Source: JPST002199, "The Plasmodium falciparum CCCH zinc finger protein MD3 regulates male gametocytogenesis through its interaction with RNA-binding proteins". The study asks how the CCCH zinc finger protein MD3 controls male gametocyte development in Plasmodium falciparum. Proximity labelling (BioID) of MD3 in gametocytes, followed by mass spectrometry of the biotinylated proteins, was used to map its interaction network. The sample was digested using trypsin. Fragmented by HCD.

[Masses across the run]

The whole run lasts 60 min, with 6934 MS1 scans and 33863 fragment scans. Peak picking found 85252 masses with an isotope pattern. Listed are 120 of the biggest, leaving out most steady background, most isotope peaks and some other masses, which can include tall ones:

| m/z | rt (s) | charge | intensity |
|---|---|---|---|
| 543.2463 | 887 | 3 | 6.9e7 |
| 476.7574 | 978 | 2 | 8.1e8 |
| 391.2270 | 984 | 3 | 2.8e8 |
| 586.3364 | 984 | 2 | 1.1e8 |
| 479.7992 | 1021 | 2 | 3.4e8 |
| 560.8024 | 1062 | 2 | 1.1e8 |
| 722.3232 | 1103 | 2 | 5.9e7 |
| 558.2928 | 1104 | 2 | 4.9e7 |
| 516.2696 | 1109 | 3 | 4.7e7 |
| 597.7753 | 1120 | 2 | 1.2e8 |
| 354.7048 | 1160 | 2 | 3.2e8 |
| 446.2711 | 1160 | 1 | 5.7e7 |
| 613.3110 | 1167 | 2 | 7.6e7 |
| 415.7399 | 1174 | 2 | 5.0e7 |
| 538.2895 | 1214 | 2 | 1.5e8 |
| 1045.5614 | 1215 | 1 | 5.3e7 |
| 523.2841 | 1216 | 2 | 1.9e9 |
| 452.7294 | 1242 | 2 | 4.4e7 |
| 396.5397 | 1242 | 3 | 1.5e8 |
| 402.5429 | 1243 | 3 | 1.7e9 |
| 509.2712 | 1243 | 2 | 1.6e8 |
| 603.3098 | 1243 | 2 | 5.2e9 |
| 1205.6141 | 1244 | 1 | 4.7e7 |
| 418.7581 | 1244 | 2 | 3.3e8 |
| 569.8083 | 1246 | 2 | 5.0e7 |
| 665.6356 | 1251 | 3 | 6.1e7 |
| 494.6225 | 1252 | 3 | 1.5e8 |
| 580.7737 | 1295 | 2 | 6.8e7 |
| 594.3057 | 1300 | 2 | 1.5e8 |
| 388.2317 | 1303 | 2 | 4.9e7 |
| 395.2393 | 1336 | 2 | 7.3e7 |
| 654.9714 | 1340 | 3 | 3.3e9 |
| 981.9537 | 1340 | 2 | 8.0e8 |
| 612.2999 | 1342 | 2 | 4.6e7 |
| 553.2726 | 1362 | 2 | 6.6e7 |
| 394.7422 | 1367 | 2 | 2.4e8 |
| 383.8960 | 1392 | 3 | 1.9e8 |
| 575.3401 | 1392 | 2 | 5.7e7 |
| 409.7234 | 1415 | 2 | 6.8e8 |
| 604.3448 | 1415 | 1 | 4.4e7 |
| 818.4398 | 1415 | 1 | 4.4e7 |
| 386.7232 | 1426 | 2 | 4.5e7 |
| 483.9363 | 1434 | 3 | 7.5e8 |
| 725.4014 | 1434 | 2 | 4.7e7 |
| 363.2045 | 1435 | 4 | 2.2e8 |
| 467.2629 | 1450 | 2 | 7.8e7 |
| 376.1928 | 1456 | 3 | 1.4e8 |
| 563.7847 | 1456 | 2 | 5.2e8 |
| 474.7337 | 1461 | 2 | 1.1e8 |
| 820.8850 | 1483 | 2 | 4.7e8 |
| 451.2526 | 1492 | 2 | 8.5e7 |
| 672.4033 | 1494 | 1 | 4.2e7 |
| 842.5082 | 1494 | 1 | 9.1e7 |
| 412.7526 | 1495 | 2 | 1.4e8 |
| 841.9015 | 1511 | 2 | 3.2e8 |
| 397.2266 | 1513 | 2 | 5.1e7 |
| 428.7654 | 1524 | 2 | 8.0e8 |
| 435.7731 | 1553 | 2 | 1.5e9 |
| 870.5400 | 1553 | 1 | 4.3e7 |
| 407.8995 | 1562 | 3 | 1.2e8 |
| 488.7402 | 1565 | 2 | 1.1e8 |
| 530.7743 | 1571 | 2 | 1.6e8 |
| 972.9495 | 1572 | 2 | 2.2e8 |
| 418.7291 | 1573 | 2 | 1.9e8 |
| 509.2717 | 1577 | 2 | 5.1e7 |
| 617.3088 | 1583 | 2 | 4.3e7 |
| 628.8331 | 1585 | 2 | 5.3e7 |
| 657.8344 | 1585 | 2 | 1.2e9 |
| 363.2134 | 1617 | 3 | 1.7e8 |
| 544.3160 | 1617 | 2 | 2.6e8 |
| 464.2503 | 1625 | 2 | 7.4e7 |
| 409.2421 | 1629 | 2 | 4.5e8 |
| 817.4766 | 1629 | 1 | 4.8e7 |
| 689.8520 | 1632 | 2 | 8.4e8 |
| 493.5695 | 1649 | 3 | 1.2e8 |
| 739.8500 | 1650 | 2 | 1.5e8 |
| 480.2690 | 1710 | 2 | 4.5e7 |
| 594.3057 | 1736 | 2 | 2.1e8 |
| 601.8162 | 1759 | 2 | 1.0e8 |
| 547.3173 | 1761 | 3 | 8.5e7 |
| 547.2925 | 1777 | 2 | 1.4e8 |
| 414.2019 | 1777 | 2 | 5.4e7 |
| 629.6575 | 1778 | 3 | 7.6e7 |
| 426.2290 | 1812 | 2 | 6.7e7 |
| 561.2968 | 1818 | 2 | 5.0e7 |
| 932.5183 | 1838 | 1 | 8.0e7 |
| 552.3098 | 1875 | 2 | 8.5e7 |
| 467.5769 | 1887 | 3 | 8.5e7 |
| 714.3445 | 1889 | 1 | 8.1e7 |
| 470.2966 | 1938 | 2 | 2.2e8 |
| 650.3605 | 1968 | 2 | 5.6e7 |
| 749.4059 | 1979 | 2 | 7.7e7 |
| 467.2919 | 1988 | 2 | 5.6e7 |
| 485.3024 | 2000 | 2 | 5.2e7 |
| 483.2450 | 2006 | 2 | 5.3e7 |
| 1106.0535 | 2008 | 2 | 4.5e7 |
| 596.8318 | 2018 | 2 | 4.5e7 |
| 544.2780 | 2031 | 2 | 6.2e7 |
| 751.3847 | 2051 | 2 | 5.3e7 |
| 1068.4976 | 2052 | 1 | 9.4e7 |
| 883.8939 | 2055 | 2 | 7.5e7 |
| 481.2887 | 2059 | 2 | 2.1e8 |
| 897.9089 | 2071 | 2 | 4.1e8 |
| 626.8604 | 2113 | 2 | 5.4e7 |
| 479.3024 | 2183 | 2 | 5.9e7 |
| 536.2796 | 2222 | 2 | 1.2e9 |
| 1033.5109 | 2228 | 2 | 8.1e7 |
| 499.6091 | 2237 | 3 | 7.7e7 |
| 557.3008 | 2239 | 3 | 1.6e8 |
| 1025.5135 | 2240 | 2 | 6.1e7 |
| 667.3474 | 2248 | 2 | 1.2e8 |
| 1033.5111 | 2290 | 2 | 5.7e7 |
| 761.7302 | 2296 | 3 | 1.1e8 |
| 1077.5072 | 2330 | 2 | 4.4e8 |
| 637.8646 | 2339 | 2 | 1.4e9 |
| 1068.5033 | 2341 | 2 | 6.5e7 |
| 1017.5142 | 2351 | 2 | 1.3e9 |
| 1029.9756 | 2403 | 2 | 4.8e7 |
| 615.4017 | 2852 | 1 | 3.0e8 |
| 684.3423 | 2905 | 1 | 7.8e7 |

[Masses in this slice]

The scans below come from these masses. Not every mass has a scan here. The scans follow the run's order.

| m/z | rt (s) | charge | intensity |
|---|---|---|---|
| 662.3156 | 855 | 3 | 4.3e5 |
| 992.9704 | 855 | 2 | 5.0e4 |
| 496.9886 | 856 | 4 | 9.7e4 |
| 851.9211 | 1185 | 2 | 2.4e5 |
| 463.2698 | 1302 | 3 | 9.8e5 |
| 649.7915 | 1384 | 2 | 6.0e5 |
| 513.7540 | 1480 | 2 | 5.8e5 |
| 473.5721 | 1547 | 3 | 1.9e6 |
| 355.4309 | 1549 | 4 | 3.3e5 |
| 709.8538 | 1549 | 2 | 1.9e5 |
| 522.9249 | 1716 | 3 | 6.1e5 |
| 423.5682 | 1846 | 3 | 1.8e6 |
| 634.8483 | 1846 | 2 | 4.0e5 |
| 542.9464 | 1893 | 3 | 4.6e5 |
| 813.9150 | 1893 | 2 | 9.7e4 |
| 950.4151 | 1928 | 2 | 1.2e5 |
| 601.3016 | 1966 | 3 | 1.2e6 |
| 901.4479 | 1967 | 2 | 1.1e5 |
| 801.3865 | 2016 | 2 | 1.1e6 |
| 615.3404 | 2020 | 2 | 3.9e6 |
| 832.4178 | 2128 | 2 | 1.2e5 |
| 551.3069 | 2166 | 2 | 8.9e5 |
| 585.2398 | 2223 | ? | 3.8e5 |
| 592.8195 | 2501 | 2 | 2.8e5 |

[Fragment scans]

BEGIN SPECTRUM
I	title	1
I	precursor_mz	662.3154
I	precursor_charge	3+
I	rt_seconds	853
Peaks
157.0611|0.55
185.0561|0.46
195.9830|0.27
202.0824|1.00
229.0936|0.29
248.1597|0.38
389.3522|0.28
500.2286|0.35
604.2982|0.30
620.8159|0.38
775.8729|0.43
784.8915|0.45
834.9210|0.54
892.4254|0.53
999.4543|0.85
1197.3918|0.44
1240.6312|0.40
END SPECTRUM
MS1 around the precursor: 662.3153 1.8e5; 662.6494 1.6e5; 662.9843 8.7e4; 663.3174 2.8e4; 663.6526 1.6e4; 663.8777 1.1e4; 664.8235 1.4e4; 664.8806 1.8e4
Peak assignments:
b2-NH3: 185.0561
b2: 202.0824
int NN: 229.0936
y2: 248.1597
y8 2+: 500.2286
y5: 604.2982
y10 2+: 620.8159
y13-NH3 2+: 775.8729
y14 2+: 834.9210
y15 2+: 892.4254
y8: 999.4543
y10: 1240.6312
Peptide matches:
  SNDTNNVIKHEENNQTK | 90%

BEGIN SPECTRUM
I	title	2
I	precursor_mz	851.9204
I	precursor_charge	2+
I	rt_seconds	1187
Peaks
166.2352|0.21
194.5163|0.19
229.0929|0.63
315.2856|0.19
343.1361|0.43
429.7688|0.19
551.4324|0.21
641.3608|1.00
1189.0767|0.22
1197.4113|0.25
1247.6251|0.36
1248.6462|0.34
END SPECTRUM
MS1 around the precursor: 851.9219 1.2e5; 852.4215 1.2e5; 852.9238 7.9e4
Peak assignments:
b2: 229.0929
b3: 343.1361
y11: 1247.6251
Peptide matches:
  NNNISNISNNDLDKK | 60%

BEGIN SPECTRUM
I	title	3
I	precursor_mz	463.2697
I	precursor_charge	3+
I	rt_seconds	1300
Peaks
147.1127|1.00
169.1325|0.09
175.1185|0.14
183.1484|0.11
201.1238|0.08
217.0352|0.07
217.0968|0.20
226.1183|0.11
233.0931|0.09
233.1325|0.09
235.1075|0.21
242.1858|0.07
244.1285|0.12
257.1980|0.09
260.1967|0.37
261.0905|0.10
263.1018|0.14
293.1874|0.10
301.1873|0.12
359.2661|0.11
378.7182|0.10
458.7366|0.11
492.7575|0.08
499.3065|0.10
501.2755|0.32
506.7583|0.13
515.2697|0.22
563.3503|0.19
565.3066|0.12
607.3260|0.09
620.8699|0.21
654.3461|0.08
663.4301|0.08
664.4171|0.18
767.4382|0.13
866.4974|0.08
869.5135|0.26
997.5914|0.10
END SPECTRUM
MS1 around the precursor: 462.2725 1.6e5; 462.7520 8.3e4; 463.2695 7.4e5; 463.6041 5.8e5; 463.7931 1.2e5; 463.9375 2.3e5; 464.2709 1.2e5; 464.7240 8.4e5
Peak assignments:
y1: 147.1127
a2: 235.1075
y2-H2O: 242.1858
int DK: 244.1285
int KK: 257.1980
y2: 260.1967
b2: 263.1018
y3: 359.2661
b8 2+: 458.7366
y9 2+: 499.3065
b4-H2O: 501.2755
b9-NH3 2+: 506.7583
b9 2+: 515.2697
y10 2+: 563.3503
y11 2+: 620.8699
y8: 869.5135
y9: 997.5914
Peptide matches:
  FDKKGPNEIVLK | 99%

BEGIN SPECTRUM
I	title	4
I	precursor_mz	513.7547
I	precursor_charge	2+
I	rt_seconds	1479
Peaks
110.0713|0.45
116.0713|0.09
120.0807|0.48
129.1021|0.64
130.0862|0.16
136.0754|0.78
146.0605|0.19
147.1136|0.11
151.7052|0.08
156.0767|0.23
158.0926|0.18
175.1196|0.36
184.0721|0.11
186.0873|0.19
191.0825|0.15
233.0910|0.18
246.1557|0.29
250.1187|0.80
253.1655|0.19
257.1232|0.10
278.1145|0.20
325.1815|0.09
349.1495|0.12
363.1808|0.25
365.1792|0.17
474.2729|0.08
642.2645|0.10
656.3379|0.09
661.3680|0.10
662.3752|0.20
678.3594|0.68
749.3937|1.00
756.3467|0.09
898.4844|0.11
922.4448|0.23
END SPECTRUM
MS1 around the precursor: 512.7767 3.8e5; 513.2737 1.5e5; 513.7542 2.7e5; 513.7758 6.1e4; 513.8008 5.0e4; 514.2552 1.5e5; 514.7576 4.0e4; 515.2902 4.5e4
Peak assignments:
immonium F: 120.0807
immonium Y: 136.0754
y1-NH3: 158.0926
y1: 175.1196
y2: 246.1557
a2: 250.1187
b2: 278.1145
b3: 349.1495
y4: 474.2729
y6: 678.3594
y7: 749.3937
Peptide matches:
  NYAGFVEAR | 99%

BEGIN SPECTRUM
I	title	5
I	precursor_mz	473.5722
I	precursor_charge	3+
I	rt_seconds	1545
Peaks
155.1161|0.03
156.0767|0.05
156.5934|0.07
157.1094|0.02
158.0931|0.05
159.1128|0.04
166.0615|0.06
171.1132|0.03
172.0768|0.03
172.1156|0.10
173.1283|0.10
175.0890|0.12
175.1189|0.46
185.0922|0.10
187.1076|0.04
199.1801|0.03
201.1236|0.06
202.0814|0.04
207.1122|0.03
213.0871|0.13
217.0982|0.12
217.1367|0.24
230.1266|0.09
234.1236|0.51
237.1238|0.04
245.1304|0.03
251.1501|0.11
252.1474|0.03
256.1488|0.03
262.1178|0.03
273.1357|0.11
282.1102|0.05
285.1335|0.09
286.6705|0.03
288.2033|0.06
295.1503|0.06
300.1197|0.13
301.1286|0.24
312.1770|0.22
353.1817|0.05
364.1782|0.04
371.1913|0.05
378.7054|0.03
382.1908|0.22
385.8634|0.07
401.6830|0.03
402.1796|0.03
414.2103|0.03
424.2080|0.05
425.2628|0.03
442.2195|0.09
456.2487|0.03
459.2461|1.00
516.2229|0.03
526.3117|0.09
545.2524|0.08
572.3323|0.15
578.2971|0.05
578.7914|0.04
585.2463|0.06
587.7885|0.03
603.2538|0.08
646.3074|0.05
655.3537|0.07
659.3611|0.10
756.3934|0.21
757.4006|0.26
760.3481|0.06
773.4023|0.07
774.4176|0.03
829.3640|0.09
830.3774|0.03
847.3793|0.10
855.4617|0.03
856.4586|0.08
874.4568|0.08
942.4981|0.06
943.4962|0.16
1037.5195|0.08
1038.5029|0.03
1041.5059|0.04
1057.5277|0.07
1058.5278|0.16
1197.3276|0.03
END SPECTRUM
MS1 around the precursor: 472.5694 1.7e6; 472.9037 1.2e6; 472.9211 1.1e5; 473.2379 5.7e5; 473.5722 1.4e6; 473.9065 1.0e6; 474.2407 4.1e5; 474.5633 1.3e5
Peak assignments:
y2 2+: 156.5934
y1-H2O: 157.1094
y1-NH3: 158.0931
int SI-CO: 173.1283
y1: 175.1189
int SI: 201.1236
int NS: 202.0814
a2: 217.1367
y3 2+: 230.1266
b2: 245.1304
int LH: 251.1501
b4 2+: 273.1357
int FH: 285.1335
y4 2+: 286.6705
y2-NH3: 295.1503
int HY: 301.1286
y2: 312.1770
b3-H2O: 364.1782
b3: 382.1908
int HYT: 402.1796
int LHY: 414.2103
y3-NH3: 442.2195
y3: 459.2461
int HYTN: 516.2229
b4: 545.2524
y4: 572.3323
y9-H2O 2+: 578.7914
y9 2+: 587.7885
b5: 646.3074
y5: 659.3611
y6-NH3: 756.3934
b6: 760.3481
y6: 773.4023
b7-H2O: 829.3640
b7: 847.3793
y7-H2O: 856.4586
y7: 874.4568
y8: 1037.5195
Peptide matches:
  MLHYTNSIFHR | 99%
Probable second peptide in the scan: NFPDSVTETHLR, 3+, precursor 472.57. Ions: b2 262.1178, y2 288.2033, y3 425.2628, y4 526.3117, y5 655.3537, y8 942.4981, y9 1057.5277

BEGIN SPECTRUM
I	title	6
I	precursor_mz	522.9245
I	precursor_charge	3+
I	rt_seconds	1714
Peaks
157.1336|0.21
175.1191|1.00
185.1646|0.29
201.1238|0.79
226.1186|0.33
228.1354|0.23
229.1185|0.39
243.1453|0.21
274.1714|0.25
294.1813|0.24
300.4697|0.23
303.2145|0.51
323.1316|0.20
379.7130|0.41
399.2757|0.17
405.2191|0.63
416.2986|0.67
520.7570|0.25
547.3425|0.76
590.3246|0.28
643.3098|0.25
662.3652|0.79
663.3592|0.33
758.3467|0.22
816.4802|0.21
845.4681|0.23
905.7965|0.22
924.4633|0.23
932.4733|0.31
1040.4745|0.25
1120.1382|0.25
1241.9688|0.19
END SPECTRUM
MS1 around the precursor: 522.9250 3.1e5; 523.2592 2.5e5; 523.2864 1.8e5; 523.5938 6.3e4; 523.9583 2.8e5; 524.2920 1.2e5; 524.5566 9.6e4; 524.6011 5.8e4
Peak assignments:
y1: 175.1191
int LD-CO: 201.1238
int LD: 229.1185
int NK: 243.1453
y4 2+: 274.1714
y2: 303.2145
y3-NH3: 399.2757
y6 2+: 405.2191
y3: 416.2986
y4: 547.3425
b6: 643.3098
y5: 662.3652
y7: 924.4633
Peptide matches:
  GDNKLDDFDMLKR | 99%

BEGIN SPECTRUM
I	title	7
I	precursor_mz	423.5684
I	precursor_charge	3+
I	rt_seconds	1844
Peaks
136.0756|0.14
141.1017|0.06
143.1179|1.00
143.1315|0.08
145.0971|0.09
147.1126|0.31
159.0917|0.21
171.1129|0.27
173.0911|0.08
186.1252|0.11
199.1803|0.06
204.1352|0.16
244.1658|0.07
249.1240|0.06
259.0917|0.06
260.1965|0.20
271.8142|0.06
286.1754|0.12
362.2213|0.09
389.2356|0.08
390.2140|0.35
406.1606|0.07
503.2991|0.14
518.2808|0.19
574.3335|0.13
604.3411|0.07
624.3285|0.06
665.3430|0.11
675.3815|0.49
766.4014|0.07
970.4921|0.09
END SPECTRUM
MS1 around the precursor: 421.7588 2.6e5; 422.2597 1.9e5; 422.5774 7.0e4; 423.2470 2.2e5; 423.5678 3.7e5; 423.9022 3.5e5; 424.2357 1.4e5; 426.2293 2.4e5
Peak assignments:
b3-H2O 2+: 141.1017
a2: 143.1179
y1: 147.1126
b2: 171.1129
int GK: 186.1252
int FT: 249.1240
int EE: 259.0917
y2: 260.1965
y3: 389.2356
int GKGF: 390.2140
int FEE: 406.1606
b5: 503.2991
y4: 518.2808
b6: 604.3411
y5: 665.3430
y6: 766.4014
y8: 970.4921
Peptide matches:
  LGKGFTFEELK | 99%

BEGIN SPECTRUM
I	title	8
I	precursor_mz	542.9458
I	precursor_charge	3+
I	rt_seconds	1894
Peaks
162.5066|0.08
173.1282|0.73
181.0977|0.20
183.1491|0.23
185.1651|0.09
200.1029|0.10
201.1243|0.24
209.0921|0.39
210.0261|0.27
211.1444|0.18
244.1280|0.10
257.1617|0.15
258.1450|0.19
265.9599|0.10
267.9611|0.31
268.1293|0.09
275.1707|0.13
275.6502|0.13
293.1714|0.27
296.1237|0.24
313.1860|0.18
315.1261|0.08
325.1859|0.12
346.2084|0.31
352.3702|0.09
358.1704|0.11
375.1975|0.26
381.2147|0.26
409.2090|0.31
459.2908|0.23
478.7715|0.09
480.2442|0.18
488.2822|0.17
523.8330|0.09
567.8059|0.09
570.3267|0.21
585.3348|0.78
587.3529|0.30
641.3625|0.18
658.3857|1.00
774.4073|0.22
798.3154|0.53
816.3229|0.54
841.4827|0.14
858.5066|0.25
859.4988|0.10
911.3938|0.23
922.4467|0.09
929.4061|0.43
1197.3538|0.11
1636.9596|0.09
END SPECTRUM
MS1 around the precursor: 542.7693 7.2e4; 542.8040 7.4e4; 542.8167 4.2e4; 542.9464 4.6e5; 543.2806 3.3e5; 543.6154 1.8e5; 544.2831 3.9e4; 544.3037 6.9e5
Peak assignments:
y2-NH3: 244.1280
y5 2+: 293.1714
int PLN: 325.1859
y3-NH3: 358.1704
y3: 375.1975
y4: 488.2822
y5: 585.3348
b6-H2O: 798.3154
b6: 816.3229
b7-H2O: 911.3938
b7: 929.4061
Peptide matches:
  EWNRDDLLPLNNK | 90%

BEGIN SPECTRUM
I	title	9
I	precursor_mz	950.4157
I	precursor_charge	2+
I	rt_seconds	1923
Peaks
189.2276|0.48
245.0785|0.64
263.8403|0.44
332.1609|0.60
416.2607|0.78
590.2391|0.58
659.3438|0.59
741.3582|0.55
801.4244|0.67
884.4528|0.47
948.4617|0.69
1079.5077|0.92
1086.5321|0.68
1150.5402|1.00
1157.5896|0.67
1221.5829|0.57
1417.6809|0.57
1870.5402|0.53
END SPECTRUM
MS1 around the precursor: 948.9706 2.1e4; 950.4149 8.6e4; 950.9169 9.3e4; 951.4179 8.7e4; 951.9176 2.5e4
Peak assignments:
b2: 245.0785
int PYA: 332.1609
y4: 416.2607
y6: 659.3438
y14 2+: 741.3582
y8: 801.4244
y9: 948.4617
y10: 1079.5077
y11: 1150.5402
y12: 1221.5829
Peptide matches:
  DESSPYAAMM[Oxidation]AAQDVAAR | 98%

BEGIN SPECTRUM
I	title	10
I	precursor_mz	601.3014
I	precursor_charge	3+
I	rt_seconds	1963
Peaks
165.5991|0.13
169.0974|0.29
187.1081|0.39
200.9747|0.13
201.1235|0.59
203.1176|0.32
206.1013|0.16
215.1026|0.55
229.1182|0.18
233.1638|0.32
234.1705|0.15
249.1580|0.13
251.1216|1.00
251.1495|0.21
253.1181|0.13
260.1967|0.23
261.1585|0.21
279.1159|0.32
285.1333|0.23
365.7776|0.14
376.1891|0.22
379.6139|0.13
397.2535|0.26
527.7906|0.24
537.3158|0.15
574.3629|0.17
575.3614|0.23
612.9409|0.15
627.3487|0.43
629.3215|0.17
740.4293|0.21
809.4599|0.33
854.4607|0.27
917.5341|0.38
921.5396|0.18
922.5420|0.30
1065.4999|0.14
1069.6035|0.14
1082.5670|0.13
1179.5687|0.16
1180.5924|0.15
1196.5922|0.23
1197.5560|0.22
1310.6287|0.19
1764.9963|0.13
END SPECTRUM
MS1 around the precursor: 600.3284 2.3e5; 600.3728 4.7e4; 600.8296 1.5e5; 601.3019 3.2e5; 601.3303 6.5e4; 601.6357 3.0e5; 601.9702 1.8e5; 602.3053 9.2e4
Peak assignments:
a2: 187.1081
b2: 215.1026
y2: 260.1967
int DIF: 376.1891
y3: 397.2535
y5: 627.3487
y6: 740.4293
y7: 854.4607
y9: 1082.5670
y10-NH3: 1179.5687
y10: 1196.5922
y11-NH3: 1310.6287
Peptide matches:
  VDIFMNNNNLTEHIK | 99%

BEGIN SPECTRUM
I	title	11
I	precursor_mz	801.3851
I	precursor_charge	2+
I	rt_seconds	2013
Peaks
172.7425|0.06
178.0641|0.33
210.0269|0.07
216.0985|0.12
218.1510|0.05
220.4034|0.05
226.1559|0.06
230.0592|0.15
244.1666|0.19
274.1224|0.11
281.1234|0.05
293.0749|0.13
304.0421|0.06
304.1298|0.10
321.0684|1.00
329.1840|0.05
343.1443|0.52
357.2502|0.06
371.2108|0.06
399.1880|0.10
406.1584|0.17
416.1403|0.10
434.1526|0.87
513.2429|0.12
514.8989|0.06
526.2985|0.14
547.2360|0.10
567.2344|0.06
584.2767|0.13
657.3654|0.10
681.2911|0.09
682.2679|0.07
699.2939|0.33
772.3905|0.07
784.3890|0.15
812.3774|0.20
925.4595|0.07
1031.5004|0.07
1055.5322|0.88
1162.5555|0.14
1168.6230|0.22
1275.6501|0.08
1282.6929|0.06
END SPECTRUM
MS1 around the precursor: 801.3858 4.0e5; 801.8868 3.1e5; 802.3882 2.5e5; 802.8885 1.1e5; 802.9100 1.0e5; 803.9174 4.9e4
Peak assignments:
y2-H2O: 226.1559
y2: 244.1666
int C[Carbamidomethyl]I: 274.1224
a2: 293.0749
b2: 321.0684
y3: 357.2502
int PSVD: 399.1880
a3: 406.1584
b3-H2O: 416.1403
b3: 434.1526
b4: 547.2360
y6: 657.3654
y7: 772.3905
b7-H2O: 812.3774
y10: 1055.5322
y11: 1168.6230
Peptide matches:
  C[Carbamidomethyl]C[Carbamidomethyl]ILPSVDNADLPK | 99%

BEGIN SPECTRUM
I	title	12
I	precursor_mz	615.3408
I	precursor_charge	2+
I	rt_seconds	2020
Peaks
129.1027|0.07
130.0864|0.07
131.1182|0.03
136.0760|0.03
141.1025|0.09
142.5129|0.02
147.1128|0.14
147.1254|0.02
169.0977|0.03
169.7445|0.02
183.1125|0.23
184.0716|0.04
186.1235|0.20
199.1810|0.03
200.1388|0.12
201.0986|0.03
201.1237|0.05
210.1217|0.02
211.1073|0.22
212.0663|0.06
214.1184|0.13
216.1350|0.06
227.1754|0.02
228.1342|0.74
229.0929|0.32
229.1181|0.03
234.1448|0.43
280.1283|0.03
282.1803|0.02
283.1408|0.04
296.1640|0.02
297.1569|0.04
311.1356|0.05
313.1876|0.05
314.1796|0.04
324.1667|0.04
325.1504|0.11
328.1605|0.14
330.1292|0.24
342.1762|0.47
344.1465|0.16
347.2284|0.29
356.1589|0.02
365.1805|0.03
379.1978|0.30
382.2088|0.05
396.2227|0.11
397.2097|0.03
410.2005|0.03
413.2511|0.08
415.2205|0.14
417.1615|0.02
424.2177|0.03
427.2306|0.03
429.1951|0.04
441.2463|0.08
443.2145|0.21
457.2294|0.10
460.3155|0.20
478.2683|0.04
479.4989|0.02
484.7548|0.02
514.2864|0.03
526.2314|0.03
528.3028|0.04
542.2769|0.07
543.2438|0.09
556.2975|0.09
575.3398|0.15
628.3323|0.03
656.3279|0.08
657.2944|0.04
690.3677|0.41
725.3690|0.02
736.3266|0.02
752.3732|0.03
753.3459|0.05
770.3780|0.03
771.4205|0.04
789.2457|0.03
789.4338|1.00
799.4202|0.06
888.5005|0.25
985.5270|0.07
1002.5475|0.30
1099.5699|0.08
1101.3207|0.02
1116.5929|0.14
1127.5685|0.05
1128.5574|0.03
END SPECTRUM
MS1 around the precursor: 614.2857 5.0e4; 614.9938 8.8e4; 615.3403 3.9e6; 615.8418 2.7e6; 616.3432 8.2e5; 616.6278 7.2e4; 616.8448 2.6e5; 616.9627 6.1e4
Peak assignments:
y1-H2O: 129.1027
y1-NH3: 130.0864
y1: 147.1128
int IS-H2O: 183.1125
int NV-CO: 186.1235
int II-CO: 199.1810
a2: 200.1388
int NN-CO: 201.0986
int IS: 201.1237
b2-H2O: 210.1217
b2-NH3: 211.1073
int NV: 214.1184
y2-H2O: 216.1350
int II: 227.1754
b2: 228.1342
int NN: 229.0929
int DI: 229.1181
y2: 234.1448
int NVV: 313.1876
a3: 314.1796
b3-H2O: 324.1667
b3-NH3: 325.1504
int NNV: 328.1605
int VDD: 330.1292
b3: 342.1762
int DDI: 344.1465
y3: 347.2284
a4: 413.2511
b4-NH3: 424.2177
int NNVV: 427.2306
int VVDD: 429.1951
b4: 441.2463
int VDDI: 443.2145
int DDII: 457.2294
y4: 460.3155
y5: 575.3398
y6: 690.3677
b7-NH3: 753.3459
y7-H2O: 771.4205
y7: 789.4338
y8: 888.5005
y9-NH3: 985.5270
y9: 1002.5475
y10-NH3: 1099.5699
y10: 1116.5929
Peptide matches:
  INNVVDDIISK | 99%

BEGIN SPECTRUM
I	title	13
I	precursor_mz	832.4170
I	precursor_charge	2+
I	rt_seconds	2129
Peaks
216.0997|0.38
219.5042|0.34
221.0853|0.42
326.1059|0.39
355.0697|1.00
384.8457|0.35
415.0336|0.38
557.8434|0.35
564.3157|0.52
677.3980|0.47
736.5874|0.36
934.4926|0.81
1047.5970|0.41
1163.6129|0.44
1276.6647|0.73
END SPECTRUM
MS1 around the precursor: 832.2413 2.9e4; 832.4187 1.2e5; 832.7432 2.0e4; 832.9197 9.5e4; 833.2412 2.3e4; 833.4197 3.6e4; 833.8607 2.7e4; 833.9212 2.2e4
Peak assignments:
y4: 564.3157
y5: 677.3980
y7: 934.4926
y8: 1047.5970
y10: 1276.6647
Peptide matches:
  TASQNDIEQIEFLR | 90%

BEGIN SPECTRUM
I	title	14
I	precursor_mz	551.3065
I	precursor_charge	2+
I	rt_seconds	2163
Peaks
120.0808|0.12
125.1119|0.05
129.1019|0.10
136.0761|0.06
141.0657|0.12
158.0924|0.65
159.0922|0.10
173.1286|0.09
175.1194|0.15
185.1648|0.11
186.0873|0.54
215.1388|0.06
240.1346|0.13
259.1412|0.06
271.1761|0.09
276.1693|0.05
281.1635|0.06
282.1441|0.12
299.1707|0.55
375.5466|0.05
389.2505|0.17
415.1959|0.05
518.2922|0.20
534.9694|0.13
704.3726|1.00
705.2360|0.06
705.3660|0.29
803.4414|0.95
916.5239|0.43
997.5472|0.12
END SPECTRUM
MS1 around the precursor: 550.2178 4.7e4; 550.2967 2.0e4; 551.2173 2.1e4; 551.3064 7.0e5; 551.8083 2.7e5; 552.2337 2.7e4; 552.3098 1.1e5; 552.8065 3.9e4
Peak assignments:
a2: 158.0924
immonium W: 159.0922
y1: 175.1194
b2: 186.0873
int LT: 215.1388
y2-NH3: 259.1412
a3: 271.1761
y2: 276.1693
b3-H2O: 281.1635
b3-NH3: 282.1441
b3: 299.1707
y3: 389.2505
int VWE: 415.1959
y4: 518.2922
y5: 704.3726
y6: 803.4414
y7: 916.5239
Peptide matches:
  NALVWELTR | 99%

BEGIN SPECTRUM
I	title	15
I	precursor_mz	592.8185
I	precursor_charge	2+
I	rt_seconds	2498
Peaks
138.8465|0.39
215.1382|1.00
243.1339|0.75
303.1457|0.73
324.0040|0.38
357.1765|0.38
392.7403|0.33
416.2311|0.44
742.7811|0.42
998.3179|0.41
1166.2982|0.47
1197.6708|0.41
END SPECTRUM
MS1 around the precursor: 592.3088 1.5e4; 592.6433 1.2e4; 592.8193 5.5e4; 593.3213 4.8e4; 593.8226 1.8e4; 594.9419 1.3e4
Peak assignments:
a2: 215.1382
b2: 243.1339
y2: 303.1457
b3: 357.1765
y3: 416.2311
Peptide matches:
  IENIEGIIHF | 80%

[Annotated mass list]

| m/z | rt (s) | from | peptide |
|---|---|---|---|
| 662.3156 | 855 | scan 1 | SNDTNNVIKHEENNQTK |
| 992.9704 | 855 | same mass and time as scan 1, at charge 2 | SNDTNNVIKHEENNQTK |
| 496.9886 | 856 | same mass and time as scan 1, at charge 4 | SNDTNNVIKHEENNQTK |
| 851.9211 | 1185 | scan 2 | NNNISNISNNDLDKK (uncertain) |
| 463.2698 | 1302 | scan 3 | FDKKGPNEIVLK |
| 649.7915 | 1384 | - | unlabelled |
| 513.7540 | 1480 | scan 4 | NYAGFVEAR |
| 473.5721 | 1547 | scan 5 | MLHYTNSIFHR |
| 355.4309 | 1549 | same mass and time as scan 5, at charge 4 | MLHYTNSIFHR |
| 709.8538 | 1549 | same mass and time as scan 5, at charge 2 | MLHYTNSIFHR |
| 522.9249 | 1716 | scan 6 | GDNKLDDFDMLKR |
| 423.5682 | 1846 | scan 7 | LGKGFTFEELK |
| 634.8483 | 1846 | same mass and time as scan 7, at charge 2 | LGKGFTFEELK |
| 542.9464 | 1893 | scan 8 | EWNRDDLLPLNNK |
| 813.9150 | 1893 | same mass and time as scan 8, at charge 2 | EWNRDDLLPLNNK |
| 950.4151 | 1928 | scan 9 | DESSPYAAMM[Oxidation]AAQDVAAR |
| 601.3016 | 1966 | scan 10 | VDIFMNNNNLTEHIK |
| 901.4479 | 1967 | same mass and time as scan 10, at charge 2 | VDIFMNNNNLTEHIK |
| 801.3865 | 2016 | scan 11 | C[Carbamidomethyl]C[Carbamidomethyl]ILPSVDNADLPK |
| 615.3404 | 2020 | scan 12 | INNVVDDIISK |
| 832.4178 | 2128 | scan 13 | TASQNDIEQIEFLR |
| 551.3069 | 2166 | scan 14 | NALVWELTR |
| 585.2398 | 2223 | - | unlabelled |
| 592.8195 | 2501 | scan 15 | IENIEGIIHF (uncertain) |